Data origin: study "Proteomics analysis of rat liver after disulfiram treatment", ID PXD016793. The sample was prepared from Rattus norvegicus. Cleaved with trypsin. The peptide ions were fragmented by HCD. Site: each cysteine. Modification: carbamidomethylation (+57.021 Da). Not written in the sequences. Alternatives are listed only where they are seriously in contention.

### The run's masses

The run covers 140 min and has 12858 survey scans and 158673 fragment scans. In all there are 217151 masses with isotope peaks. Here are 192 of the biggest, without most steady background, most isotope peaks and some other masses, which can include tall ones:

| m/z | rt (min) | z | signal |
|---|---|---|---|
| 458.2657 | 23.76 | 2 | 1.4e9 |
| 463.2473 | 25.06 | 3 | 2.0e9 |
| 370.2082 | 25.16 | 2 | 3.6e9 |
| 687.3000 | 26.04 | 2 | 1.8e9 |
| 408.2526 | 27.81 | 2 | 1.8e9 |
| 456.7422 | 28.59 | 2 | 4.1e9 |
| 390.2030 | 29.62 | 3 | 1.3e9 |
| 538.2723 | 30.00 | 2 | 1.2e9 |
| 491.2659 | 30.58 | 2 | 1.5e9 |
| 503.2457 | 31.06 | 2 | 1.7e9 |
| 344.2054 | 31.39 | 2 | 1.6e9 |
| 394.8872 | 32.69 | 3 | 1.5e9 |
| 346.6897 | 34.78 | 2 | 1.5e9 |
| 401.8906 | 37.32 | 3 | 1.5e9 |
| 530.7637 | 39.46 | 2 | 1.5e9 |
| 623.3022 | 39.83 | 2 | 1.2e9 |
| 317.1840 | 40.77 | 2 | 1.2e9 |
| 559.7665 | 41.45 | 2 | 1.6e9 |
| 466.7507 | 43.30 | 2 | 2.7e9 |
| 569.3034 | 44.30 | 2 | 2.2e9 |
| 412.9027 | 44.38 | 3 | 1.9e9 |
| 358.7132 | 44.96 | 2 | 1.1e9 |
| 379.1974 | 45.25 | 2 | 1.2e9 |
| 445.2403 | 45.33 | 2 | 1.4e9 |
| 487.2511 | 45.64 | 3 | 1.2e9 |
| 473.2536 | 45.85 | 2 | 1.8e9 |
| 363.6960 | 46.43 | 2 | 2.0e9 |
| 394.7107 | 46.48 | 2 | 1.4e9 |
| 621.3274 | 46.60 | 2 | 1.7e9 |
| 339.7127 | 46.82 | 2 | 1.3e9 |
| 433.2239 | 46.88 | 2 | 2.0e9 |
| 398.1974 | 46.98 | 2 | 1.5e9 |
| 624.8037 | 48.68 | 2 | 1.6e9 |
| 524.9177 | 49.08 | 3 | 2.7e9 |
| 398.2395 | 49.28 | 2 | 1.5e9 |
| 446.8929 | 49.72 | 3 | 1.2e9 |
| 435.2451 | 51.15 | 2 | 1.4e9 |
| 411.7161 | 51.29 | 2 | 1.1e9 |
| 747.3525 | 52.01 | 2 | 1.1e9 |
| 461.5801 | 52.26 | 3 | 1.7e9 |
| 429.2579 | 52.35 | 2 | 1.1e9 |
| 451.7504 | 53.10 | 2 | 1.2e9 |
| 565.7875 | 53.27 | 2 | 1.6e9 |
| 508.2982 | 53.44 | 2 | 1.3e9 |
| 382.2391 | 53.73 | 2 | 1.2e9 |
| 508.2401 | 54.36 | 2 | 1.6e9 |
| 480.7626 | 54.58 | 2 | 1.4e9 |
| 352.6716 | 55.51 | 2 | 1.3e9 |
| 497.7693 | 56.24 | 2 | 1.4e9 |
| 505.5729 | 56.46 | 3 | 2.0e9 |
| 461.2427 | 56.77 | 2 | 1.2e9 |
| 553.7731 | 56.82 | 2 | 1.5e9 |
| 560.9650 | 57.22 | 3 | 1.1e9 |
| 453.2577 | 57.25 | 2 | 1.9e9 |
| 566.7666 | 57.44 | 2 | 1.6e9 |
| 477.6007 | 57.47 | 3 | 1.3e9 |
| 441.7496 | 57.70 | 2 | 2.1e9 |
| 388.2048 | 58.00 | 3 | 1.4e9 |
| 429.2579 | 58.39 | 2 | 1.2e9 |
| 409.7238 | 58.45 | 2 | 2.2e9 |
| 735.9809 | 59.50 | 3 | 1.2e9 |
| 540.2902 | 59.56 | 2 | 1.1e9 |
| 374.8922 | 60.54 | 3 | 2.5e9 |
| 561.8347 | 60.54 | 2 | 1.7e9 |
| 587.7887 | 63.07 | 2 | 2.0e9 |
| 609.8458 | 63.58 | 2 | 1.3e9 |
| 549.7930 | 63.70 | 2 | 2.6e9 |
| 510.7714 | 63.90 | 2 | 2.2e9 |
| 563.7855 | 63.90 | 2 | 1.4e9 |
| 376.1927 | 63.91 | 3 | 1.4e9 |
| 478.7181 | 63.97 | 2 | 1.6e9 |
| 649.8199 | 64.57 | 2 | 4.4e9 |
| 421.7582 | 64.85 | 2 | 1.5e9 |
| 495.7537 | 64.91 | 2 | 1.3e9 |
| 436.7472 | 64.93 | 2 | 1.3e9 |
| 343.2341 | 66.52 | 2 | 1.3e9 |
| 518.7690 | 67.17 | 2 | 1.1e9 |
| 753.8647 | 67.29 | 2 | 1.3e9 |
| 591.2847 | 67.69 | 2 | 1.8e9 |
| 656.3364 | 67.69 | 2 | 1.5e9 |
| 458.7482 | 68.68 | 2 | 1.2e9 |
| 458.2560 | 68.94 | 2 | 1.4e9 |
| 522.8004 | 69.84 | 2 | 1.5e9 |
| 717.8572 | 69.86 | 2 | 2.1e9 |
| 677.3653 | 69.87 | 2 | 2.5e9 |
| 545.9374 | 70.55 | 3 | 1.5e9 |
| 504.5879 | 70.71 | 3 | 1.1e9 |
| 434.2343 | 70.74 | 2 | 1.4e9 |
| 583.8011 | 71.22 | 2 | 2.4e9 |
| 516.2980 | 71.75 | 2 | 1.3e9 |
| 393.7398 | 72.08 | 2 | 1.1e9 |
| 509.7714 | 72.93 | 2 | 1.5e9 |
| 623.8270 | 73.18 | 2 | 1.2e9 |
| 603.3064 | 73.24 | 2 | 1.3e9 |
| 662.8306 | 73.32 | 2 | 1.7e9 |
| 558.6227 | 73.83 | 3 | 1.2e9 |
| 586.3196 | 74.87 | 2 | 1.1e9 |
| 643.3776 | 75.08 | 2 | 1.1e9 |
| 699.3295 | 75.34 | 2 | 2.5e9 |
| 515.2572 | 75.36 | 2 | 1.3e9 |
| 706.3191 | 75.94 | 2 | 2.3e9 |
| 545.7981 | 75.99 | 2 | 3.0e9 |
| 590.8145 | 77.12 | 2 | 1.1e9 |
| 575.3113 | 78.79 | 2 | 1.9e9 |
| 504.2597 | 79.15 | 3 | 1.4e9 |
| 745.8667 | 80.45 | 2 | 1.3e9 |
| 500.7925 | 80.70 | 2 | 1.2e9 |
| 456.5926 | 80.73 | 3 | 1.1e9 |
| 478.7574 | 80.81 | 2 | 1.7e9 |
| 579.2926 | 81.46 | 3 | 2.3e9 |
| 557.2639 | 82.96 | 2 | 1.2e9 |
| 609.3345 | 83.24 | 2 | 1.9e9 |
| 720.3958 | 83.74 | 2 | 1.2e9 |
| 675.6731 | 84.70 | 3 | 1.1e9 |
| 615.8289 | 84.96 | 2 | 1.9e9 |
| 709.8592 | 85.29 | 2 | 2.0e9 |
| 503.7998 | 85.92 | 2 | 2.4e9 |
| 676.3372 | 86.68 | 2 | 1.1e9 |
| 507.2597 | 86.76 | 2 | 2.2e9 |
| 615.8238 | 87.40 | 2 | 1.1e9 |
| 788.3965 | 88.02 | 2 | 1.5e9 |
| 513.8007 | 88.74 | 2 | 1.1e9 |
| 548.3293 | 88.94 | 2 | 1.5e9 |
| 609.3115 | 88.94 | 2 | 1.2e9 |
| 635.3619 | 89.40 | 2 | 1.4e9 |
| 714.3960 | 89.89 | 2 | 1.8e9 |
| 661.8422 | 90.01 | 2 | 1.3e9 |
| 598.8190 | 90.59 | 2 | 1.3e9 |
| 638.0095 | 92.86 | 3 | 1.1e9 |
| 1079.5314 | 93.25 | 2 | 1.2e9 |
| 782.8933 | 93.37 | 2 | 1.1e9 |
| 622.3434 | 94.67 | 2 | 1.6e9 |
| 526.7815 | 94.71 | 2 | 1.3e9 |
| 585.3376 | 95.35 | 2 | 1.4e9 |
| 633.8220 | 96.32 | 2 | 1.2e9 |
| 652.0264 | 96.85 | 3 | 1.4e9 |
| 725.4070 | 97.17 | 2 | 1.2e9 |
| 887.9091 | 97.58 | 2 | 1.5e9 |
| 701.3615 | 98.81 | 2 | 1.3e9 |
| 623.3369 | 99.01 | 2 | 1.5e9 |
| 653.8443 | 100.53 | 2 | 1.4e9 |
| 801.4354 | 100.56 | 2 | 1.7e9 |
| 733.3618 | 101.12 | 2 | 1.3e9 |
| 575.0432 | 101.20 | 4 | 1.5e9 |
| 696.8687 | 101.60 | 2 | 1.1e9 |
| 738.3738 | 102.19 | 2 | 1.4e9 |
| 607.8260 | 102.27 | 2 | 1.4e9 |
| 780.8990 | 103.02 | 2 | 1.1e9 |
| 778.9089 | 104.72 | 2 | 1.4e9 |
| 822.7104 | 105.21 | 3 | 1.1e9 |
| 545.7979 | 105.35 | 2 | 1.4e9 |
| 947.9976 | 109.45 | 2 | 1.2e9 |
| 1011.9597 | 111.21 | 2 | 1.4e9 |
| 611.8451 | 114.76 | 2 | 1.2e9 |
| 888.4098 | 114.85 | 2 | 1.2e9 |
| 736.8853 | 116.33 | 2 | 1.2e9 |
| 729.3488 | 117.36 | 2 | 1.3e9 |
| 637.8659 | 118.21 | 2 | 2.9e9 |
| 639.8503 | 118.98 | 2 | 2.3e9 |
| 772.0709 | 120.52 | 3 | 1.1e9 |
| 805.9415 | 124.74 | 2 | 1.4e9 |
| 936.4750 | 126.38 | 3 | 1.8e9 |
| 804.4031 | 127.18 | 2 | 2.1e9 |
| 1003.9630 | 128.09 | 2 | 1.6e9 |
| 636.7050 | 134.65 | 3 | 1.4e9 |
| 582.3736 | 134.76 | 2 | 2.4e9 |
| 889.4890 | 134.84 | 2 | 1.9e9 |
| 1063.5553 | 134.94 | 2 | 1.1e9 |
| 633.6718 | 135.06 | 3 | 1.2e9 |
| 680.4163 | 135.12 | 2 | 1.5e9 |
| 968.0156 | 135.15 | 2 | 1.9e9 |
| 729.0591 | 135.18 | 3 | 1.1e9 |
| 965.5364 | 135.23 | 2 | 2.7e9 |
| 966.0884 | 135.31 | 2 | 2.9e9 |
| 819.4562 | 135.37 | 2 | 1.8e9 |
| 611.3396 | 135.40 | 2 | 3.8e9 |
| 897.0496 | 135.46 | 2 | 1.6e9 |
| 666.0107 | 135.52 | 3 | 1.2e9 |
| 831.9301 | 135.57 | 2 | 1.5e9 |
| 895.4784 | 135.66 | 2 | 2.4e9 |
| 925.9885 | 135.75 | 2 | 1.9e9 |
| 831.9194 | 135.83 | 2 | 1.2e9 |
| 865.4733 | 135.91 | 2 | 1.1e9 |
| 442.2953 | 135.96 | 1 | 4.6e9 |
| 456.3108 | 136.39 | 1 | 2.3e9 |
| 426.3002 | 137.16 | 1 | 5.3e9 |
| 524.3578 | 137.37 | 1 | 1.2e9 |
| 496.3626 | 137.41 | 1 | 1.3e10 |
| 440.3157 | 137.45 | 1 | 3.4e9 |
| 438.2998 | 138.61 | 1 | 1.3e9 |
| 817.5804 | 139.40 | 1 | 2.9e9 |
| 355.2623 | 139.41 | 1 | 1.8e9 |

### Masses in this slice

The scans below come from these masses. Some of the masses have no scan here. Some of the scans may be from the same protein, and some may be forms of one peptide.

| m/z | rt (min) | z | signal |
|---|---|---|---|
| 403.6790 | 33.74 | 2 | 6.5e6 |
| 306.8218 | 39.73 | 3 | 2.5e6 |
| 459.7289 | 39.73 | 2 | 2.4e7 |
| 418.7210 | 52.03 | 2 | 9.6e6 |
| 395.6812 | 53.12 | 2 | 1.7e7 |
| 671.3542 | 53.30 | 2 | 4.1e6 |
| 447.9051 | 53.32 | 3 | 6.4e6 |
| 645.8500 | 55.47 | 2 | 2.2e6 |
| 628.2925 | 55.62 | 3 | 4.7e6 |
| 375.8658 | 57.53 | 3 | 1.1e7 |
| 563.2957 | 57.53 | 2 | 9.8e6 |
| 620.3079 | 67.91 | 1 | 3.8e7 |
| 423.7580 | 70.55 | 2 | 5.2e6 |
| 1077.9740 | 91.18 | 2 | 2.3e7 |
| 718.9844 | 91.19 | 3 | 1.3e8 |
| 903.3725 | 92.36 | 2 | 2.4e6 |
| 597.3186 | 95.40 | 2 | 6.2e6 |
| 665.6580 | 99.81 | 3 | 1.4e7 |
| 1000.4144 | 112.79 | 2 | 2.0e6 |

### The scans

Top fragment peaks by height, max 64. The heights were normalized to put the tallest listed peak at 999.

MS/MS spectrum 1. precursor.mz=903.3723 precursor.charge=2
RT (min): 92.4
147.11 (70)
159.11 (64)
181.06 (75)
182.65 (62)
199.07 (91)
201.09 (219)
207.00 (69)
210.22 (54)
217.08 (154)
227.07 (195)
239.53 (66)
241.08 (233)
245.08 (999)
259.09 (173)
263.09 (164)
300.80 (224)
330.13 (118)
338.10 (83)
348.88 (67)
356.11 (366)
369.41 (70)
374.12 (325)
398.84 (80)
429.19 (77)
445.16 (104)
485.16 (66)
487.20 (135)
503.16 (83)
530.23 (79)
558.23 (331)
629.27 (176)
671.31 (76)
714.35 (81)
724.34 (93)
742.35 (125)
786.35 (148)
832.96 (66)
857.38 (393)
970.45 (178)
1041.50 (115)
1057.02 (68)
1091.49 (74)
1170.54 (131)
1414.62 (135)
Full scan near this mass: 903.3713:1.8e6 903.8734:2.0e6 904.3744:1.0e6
Suggested sequence: APCTQALDLAEEDEED
ID confidence: high, 99%
Next best: nothing close
Protein: Metaxin (LOC295241, A6J6C9)
Interpreted peaks: internal-AE 201.09; internal-EE-H2O 241.08; y2-H2O 245.08; internal-EE 259.09; y2 263.09; internal-AEE 330.13; y3-H2O 374.12; internal-DLAE 429.19; internal-AEED 445.16; internal-PCTQ 487.20; internal-EEDE 503.16; a5 530.23; b5 558.23; b6 629.27; b7-H2O 724.34; b7 742.35; b8 857.38; b9 970.45; b10 1041.50; b11 1170.54; b13 1414.62

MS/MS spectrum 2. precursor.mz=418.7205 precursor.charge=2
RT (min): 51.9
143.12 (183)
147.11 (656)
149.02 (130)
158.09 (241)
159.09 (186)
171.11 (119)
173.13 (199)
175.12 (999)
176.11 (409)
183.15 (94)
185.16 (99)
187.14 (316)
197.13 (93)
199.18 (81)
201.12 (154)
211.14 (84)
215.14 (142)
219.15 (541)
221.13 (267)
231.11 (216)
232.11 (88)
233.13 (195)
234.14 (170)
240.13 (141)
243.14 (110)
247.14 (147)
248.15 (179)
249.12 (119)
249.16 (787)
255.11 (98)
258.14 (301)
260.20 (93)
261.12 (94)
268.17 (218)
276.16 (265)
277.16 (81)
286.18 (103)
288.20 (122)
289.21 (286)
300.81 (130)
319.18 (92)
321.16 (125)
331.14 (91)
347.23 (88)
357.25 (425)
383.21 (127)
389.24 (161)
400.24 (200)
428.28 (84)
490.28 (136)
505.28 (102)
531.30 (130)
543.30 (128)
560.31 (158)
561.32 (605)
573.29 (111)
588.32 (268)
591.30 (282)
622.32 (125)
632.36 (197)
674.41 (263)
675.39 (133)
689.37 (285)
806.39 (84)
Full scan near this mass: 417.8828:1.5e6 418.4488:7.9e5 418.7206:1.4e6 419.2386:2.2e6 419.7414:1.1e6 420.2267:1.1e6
Suggested sequence: FTCAPLK
ID confidence: high, 99%
Next best: nothing close
Protein: Metaxin (LOC295241, A6J6C9)
Interpreted peaks: y1 147.11; a2 221.13; b2-H2O 231.11; b2 249.12; y2 260.20; y3 357.25; y4 428.28; y5 588.32; y6 689.37

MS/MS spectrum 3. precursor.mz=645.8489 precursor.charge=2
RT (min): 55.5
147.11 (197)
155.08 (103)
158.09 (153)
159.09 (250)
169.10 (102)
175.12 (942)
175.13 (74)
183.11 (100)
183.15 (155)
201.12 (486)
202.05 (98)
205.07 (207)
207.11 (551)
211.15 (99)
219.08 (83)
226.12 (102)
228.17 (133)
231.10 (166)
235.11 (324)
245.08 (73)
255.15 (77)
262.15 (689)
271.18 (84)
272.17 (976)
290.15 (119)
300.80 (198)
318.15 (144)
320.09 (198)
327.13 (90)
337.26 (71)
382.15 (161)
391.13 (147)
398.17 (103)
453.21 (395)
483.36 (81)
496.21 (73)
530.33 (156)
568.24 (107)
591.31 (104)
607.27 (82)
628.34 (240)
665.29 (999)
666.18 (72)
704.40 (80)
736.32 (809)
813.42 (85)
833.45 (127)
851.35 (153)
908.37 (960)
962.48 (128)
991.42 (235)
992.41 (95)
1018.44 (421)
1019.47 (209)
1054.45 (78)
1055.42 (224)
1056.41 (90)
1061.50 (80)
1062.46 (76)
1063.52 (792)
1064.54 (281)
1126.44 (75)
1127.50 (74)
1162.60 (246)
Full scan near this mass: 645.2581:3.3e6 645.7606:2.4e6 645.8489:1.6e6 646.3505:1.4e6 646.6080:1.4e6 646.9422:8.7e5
Suggested sequence: KVTEELLTDSR
ID confidence: high, 99%
Next best: nothing close
Protein: Signal recognition particle subunit SRP68 (Srp68, A0A8I6G2B2)
Interpreted peaks: y1-NH3 158.09; y1 175.12; b2-NH3 211.15; b2 228.17; y2 262.15; y5 591.31; y6 704.40; y7 833.45; y8 962.48; y9 1063.52; y10 1162.60

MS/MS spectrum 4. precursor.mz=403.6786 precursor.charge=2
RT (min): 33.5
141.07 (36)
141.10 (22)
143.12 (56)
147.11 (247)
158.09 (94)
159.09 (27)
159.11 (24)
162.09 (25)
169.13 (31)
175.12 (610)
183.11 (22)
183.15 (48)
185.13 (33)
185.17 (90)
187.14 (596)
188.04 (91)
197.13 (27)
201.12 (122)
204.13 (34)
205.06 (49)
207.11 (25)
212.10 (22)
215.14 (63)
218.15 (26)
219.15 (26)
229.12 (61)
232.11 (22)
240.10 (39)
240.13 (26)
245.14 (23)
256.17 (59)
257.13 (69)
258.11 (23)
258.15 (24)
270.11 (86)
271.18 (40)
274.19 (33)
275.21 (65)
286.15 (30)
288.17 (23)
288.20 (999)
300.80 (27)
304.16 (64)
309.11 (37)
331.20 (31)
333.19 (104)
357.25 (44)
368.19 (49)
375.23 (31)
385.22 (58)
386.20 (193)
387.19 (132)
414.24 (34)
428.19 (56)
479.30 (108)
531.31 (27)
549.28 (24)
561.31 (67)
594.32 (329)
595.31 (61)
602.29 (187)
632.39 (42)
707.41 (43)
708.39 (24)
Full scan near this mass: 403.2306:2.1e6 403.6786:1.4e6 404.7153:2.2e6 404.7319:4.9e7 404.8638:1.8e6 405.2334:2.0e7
Suggested sequence: GM[Oxidation]PGDWK
ID confidence: fairly high, 90%
Next best: nothing close
Protein: Sulfotransferase 1C1 (Sult1c1, P50237)
Interpreted peaks: b2-CH4SO 141.07; y1 147.11; Imm-W 159.09; b2 205.06; y2 333.19; y5 602.29

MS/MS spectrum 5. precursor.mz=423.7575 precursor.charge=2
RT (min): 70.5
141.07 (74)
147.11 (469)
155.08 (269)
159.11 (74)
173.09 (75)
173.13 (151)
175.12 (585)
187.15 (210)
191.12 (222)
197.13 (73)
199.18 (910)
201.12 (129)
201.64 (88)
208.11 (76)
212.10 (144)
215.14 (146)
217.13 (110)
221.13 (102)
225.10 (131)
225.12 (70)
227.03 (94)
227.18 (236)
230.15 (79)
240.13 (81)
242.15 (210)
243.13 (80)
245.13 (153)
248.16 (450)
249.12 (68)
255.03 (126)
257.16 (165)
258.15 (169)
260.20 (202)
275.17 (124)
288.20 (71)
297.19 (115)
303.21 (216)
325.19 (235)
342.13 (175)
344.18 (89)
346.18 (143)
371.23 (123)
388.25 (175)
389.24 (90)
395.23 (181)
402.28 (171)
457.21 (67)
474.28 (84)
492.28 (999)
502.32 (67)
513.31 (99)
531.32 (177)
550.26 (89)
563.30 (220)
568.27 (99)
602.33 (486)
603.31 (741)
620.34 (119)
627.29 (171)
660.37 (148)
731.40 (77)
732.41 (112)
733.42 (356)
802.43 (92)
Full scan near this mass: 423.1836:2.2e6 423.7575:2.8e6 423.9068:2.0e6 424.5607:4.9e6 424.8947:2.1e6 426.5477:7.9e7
Suggested sequence: ILQPFTK
ID confidence: high, 98%
Next best: nothing close
Protein: Sodium/nucleoside cotransporter 2 (Slc28a2, Q62773)
Interpreted peaks: y1 147.11; a2 199.18; internal-PF-CO 217.13; internal-FT-CO 221.13; b2 227.18; y2-H2O 230.15; internal-LQ 242.15; internal-PF 245.13; y2 248.16; internal-FT 249.12; internal-PFT 346.18; y3 395.23; y4-H2O 474.28; y4 492.28; y5-H2O 602.33; y5-NH3 603.31; y5 620.34; y6 733.42

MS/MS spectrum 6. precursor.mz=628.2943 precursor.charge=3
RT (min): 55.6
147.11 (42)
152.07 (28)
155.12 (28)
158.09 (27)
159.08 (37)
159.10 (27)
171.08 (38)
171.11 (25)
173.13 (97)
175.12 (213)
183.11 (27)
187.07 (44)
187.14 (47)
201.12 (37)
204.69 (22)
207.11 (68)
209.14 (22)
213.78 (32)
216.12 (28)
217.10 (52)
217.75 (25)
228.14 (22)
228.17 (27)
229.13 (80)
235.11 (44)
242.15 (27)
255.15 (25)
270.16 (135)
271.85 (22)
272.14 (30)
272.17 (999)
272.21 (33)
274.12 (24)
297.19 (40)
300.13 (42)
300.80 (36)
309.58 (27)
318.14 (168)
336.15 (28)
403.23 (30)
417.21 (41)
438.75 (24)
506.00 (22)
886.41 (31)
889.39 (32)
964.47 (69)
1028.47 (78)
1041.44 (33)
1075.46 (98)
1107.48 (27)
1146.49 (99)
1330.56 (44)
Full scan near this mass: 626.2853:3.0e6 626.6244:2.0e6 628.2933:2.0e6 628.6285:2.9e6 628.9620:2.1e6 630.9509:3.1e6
Suggested sequence: no confident match

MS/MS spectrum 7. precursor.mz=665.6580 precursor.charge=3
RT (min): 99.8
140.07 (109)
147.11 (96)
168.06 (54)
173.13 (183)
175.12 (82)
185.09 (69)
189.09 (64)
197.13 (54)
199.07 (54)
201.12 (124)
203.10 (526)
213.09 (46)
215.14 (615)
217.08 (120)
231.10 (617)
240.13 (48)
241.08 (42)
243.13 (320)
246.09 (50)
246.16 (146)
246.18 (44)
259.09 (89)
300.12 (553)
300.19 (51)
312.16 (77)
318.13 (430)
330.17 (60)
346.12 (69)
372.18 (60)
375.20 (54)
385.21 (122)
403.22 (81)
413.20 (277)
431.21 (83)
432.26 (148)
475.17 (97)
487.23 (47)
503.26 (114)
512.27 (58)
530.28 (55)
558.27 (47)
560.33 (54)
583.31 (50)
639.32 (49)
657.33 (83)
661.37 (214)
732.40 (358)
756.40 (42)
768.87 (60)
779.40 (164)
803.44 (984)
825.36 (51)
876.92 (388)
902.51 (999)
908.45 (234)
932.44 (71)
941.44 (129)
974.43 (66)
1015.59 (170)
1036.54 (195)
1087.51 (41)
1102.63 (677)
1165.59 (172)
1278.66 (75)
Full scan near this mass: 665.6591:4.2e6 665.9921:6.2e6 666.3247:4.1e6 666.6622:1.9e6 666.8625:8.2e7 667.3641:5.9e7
Suggested sequence: LESEEELEKELYQEAR
ID confidence: high, 99%
Next best: nothing close
Protein: Metaxin (LOC295241, A6J6C9)
Interpreted peaks: y1 175.12; a2 215.14; b2 243.13; y2 246.16; b3-H2O 312.16; b3 330.17; internal-ESE 346.12; y3 375.20; internal-ESEE 475.17; y4 503.26; y12++ 768.87; y6 779.40; y14++ 876.92; y7 908.45; y15-H2O++ 932.44; y15++ 941.44; y8 1036.54; b9 1087.51; y9 1165.59; y10 1278.66

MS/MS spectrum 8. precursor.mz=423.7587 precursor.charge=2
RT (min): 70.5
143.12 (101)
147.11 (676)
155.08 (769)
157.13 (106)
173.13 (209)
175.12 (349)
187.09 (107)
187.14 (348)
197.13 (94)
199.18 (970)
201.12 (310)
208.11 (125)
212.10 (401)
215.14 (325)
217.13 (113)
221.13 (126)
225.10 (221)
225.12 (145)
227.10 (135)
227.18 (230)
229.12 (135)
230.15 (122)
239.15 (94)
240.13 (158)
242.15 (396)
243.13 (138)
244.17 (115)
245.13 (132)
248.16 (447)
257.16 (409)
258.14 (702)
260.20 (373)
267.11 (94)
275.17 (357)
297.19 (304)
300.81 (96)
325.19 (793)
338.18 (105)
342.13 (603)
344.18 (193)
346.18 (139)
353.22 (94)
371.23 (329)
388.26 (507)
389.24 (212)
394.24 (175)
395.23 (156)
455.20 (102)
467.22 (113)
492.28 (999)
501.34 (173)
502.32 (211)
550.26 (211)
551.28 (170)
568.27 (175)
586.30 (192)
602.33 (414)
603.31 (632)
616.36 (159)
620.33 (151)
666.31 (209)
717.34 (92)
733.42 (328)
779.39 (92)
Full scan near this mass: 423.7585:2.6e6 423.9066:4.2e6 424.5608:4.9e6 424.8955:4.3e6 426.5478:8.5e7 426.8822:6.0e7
The same precursor as scan 5 and at about the same time. Shared peaks include that scan's b2, y1, y2, y3, y4 and y6.
Suggested sequence: ILQPFTK
ID confidence: fairly high, 95%
Next best: nothing close
Protein: Sodium/nucleoside cotransporter 2 (Slc28a2, Q62773)
Interpreted peaks: y1 147.11; a2 199.18; b2 227.18; y2-H2O 230.15; y2 248.16; internal-PFT 346.18; y3 395.23; y4 492.28; y5-H2O 602.33; y6 733.42

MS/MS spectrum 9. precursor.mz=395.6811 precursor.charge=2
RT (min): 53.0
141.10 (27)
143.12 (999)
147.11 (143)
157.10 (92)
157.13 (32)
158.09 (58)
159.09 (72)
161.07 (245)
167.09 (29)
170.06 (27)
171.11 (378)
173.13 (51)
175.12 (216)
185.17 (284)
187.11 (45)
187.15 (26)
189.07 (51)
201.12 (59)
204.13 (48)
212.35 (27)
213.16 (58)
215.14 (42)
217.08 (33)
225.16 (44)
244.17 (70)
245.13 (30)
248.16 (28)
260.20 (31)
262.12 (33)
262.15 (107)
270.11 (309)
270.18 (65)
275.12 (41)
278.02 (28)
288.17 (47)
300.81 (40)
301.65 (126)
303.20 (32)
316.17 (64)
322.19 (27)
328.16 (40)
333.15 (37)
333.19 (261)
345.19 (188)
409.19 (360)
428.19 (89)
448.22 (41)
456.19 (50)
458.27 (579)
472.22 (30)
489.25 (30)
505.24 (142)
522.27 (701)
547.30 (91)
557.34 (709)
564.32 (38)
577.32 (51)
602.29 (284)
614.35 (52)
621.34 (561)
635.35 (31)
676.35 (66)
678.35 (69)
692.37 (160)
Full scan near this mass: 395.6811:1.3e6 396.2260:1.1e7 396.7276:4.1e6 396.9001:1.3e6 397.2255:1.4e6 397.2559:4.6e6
Against scan 4, this peptide measures about 16.00 Da lighter. Recurring here: scan 4's y1, y2 and y5. Shifted by that mass: scan 4's b2 to 189.07.
Suggested sequence: GMPGDWK
ID confidence: high, 98%
Next best: nothing close
Protein: Sulfotransferase 1C1 (Sult1c1, P50237)
Interpreted peaks: y1 147.11; Imm-W 159.09; a2 161.07; b2 189.07; y5++ 301.65; y2-NH3 316.17; y2 333.19; y3 448.22; y4 505.24; y5 602.29

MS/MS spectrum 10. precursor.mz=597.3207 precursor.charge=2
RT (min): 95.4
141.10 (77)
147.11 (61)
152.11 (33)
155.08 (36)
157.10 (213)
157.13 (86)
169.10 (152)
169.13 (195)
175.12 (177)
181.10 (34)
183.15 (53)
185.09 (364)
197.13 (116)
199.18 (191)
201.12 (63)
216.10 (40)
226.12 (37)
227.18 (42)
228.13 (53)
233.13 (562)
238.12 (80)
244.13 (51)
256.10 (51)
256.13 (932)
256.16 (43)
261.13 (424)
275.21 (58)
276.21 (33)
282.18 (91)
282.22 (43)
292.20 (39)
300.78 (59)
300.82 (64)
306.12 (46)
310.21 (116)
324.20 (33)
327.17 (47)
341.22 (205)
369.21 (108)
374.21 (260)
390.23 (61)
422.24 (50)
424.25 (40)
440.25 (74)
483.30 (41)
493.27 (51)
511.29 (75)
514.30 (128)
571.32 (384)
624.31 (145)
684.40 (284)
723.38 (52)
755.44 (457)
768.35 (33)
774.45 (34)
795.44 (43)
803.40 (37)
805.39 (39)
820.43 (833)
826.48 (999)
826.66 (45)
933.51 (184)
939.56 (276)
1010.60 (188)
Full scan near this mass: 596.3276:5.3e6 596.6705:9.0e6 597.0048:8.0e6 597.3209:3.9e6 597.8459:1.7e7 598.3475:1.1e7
Suggested sequence: M[Oxidation]LLHQRSHR
ID confidence: fairly high, 90%
Next best: nothing close
Protein: Zinc finger protein 467 (Znf467, Q5RJR4)
Interpreted peaks: y1 175.12; b2-CH4SO 197.13; a2 233.13; b2 261.13; b3-CH4SO 310.21; b3 374.21; b6 795.44; y6-NH3 803.40; y6 820.43; y7 933.51
Another precursor seems to contribute: SPAIAALGPIER (2+, m/z 597.85): b2 185.09; b3 256.13; b4 369.21; b5 440.25; b6 511.29; y4 514.30; y5 571.32; y6 684.40; y7 755.44; y8 826.48; y9 939.56; y10 1010.60

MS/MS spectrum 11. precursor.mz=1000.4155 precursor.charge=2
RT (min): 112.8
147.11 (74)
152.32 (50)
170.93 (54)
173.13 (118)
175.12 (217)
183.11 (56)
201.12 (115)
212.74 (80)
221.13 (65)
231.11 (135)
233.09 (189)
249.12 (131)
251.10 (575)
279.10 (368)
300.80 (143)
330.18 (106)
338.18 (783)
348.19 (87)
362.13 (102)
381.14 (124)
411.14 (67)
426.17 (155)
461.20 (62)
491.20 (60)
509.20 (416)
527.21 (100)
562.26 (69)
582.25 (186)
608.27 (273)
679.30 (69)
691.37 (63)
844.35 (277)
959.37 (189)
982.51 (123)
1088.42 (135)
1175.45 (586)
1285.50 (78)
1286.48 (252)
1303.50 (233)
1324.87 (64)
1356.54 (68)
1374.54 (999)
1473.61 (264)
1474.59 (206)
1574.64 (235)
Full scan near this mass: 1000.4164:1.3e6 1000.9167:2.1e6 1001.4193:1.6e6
Suggested sequence: N[Deamidated]YFTVAQSEDFDEDYR
ID confidence: high, 98%
Next best: nothing close
Protein: Sulfotransferase 1C1 (Sult1c1, P50237)
Interpreted peaks: internal-TV-CO 173.13; y1 175.12; internal-TV-H2O 183.11; internal-TV 201.12; internal-FT-H2O 231.11; internal-FT 249.12; a2 251.10; b2 279.10; internal-FTV-H2O 330.18; y2 338.18; internal-FTV 348.19; b3 426.17; b4-H2O 509.20; b4 527.21; y4 582.25; b5-H2O 608.27; b6-H2O 679.30; y6 844.35; y7 959.37; y8 1088.42; y9 1175.45; y10-H2O 1285.50; y10-NH3 1286.48; y10 1303.50; y11-H2O 1356.54; y11 1374.54; y12 1473.61; y13 1574.64

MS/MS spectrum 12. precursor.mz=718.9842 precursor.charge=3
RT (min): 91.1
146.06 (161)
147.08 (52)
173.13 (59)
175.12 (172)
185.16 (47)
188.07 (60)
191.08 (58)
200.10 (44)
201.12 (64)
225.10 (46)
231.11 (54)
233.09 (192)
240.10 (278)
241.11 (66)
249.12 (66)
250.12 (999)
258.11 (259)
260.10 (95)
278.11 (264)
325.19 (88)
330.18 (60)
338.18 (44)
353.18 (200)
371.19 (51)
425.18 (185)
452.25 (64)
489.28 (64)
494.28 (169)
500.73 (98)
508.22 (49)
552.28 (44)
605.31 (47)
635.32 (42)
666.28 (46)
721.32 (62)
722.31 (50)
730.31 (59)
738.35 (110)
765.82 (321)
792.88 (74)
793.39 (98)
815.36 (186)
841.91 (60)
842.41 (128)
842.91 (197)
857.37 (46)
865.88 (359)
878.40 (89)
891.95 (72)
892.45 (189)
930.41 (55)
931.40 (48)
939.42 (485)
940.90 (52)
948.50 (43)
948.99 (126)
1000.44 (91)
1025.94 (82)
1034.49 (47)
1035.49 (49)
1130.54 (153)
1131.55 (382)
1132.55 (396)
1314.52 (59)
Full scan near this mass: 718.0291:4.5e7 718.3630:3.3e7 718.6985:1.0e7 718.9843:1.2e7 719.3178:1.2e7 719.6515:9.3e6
Suggested sequence: NYFTVAQSEDFDEDYRR
ID confidence: high, 99%
Next best: nothing close
Protein: Sulfotransferase 1C1 (Sult1c1, P50237)
Interpreted peaks: internal-TV-CO 173.13; y1 175.12; internal-AQ 200.10; internal-TV 201.12; internal-FT-H2O 231.11; internal-FT 249.12; a2 250.12; b2-H2O 260.10; b2 278.11; b3 425.18; y3 494.28; y7++ 500.73; b4-H2O 508.22; y10++ 666.28; y11++ 730.31; y5 738.35; y12++ 765.82; y13++ 815.36; y14-NH3++ 857.37; y14++ 865.88; y15-H2O++ 930.41; y15++ 939.42; y7 1000.44; y10-NH3 1314.52

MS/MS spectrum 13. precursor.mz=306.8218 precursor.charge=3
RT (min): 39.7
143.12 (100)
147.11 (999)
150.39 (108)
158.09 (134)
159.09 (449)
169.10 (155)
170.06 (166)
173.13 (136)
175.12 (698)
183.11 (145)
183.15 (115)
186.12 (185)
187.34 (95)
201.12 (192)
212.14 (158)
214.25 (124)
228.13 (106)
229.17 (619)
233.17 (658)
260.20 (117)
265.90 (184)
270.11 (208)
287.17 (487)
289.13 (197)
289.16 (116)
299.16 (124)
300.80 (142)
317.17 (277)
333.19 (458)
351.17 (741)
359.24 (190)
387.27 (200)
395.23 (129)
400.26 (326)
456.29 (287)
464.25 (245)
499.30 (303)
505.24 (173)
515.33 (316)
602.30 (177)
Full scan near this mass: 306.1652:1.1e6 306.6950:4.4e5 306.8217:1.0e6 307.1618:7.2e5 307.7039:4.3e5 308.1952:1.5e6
Compared with scan 9, the neutral mass is about 128.10 Da heavier. Shared peaks include scan 9's y1, y2, y4 and y5. Moved by the same mass: scan 9's b2 to 317.17 (b3 here).
Suggested sequence: KGMPGDWK
ID confidence: high, 98%
Next best: nothing close
Protein: Sulfotransferase 1C1 (Sult1c1, P50237)
Interpreted peaks: y1 147.11; Imm-W 159.09; b2-NH3 169.10; b2 186.12; internal-PGD 270.11; b3-H2O 299.16; b3 317.17; y2 333.19; y4 505.24; y5 602.30

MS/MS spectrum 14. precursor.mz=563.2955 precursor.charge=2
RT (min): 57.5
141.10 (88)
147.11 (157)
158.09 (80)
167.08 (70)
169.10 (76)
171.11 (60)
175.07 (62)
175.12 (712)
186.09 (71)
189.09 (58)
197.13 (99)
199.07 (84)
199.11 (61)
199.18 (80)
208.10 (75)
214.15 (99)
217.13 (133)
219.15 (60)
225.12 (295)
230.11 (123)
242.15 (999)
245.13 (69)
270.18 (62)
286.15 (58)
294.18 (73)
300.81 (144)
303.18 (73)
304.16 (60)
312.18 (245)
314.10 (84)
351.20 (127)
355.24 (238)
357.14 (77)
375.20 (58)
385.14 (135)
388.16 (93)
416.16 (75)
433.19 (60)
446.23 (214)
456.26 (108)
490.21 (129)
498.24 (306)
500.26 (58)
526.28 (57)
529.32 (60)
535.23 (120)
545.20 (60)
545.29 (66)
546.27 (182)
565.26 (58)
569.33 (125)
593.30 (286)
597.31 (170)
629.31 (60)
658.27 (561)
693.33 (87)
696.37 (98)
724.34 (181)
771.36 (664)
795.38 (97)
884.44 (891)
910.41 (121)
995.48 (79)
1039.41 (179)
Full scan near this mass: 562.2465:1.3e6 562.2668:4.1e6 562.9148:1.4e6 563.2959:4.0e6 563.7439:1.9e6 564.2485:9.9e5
Suggested sequence: LQLLCGEHR
ID confidence: high, 99%
Next best: nothing close
Protein: Metaxin (LOC295241, A6J6C9)
Interpreted peaks: y1-NH3 158.09; y1 175.12; a2 214.15; b2-NH3 225.12; b2 242.15; y2 312.18; b3 355.24; y4 498.24; y5 658.27; y6 771.36; y7 884.44; y8-NH3 995.48
Another precursor seems to contribute: ESDAMFAAER (2+, m/z 563.74): y2 304.16; y3 375.20; y4 446.23; y5 593.30; y6 724.34; y7 795.38; y8 910.41

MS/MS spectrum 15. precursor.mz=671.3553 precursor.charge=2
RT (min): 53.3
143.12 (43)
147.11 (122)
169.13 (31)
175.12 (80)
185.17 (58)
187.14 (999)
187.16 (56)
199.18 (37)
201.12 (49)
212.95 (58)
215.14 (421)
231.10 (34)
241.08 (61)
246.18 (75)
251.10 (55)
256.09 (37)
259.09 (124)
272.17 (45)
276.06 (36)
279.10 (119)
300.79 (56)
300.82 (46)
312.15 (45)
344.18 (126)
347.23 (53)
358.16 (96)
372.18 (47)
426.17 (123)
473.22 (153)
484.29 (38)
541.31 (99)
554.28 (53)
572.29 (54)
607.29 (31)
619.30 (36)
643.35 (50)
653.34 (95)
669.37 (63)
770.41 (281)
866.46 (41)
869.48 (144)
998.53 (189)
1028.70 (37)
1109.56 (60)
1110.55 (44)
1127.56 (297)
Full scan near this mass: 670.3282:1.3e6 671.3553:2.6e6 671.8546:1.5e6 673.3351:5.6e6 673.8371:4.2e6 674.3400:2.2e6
Suggested sequence: TLEEVTQGHSLK
ID confidence: high, 99%
Next best: nothing close
Protein: Sodium/nucleoside cotransporter 2 (Slc28a2, Q62773)
Interpreted peaks: y1 147.11; a2 187.14; internal-VT 201.12; b2 215.14; internal-EE-CO 231.10; internal-EE-H2O 241.08; internal-EE 259.09; b3 344.18; y3 347.23; internal-EEV 358.16; internal-LEE 372.18; b4 473.22; y4 484.29; y5 541.31; b5-H2O 554.28; b5 572.29; y6 669.37; y7 770.41; y8 869.48; y9 998.53; y10-H2O 1109.56; y10-NH3 1110.55; y10 1127.56

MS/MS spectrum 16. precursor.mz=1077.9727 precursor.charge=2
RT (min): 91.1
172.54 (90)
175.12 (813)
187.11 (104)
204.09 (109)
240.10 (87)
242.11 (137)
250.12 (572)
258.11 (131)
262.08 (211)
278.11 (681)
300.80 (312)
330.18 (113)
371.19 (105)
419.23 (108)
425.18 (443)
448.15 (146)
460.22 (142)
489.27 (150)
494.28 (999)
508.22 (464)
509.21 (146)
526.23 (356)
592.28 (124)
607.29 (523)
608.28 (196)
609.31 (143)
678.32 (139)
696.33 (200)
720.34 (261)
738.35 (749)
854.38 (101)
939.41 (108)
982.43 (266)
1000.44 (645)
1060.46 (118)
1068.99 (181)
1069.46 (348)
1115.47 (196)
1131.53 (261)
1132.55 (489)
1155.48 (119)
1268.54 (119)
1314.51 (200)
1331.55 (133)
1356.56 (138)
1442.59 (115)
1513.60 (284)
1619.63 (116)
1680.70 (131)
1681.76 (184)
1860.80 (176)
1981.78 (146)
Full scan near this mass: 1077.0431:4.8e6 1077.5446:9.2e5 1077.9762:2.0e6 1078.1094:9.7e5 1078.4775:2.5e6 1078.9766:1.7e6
The same neutral mass as scan 12, at another charge and at about the same time. Recurring here: that scan's b2, b3, y1, y3, y5, y7 and y15++.
Suggested sequence: NYFTVAQSEDFDEDYRR
ID confidence: high, 99%
Next best: nothing close
Protein: Sulfotransferase 1C1 (Sult1c1, P50237)
Interpreted peaks: y1 175.12; a2 250.12; b2 278.11; internal-FTVA 419.23; b3 425.18; y3 494.28; b4-H2O 508.22; b4-NH3 509.21; b4 526.23; y4-NH3 592.28; b5-H2O 607.29; y4 609.31; b6-H2O 678.32; b6 696.33; y5-H2O 720.34; y5 738.35; y15++ 939.41; y7-H2O 982.43; y7 1000.44; p-NH3++ 1069.46; y8 1115.47; b10 1155.48; y10-NH3 1314.51; y10 1331.55; y11-NH3 1442.59; y12-NH3 1513.60; y15-NH3 1860.80

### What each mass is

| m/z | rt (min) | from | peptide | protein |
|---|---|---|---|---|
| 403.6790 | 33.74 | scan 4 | GM[Oxidation]PGDWK | Sult1c1 |
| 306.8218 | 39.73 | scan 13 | KGMPGDWK | Sult1c1 |
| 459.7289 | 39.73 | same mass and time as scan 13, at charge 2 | KGMPGDWK | Sult1c1 |
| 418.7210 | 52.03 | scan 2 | FTCAPLK | Metaxin (A6J6C9) |
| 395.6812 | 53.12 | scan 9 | GMPGDWK | Sult1c1 |
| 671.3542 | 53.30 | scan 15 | TLEEVTQGHSLK | Slc28a2 |
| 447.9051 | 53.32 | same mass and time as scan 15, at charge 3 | TLEEVTQGHSLK | Slc28a2 |
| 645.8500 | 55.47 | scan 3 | KVTEELLTDSR | Srp68 |
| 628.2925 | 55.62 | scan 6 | unassigned | - |
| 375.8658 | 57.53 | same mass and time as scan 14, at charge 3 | LQLLCGEHR | Metaxin (A6J6C9) |
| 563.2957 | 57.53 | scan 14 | LQLLCGEHR | Metaxin (A6J6C9) |
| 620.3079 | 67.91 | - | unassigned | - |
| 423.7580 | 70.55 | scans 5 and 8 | ILQPFTK | Slc28a2 |
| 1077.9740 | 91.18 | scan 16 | NYFTVAQSEDFDEDYRR | Sult1c1 |
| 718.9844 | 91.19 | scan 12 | NYFTVAQSEDFDEDYRR | Sult1c1 |
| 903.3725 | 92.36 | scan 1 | APCTQALDLAEEDEED | Metaxin (A6J6C9) |
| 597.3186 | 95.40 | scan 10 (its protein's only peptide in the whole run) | M[Oxidation]LLHQRSHR | Znf467 (rests on one peptide) |
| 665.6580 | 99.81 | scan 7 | LESEEELEKELYQEAR | Metaxin (A6J6C9) |
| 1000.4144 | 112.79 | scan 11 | N[Deamidated]YFTVAQSEDFDEDYR | Sult1c1 |

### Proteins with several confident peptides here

- Scans 1, 2, 7 and 14: 4 peptides of Metaxin (LOC295241, A6J6C9). These scans cover residues 35-41, 154-178 and 306-321 of its 321 residues.
- Scans 4, 9, 11, 12, 13 and 16: 4 peptides of Sulfotransferase 1C1 (Sult1c1, P50237). These scans cover residues 267-291 of its 304 residues.
- Scans 5, 8 and 15: 2 peptides of Sodium/nucleoside cotransporter 2 (Slc28a2, Q62773). These scans cover residues 37-48 and 60-66 of its 659 residues.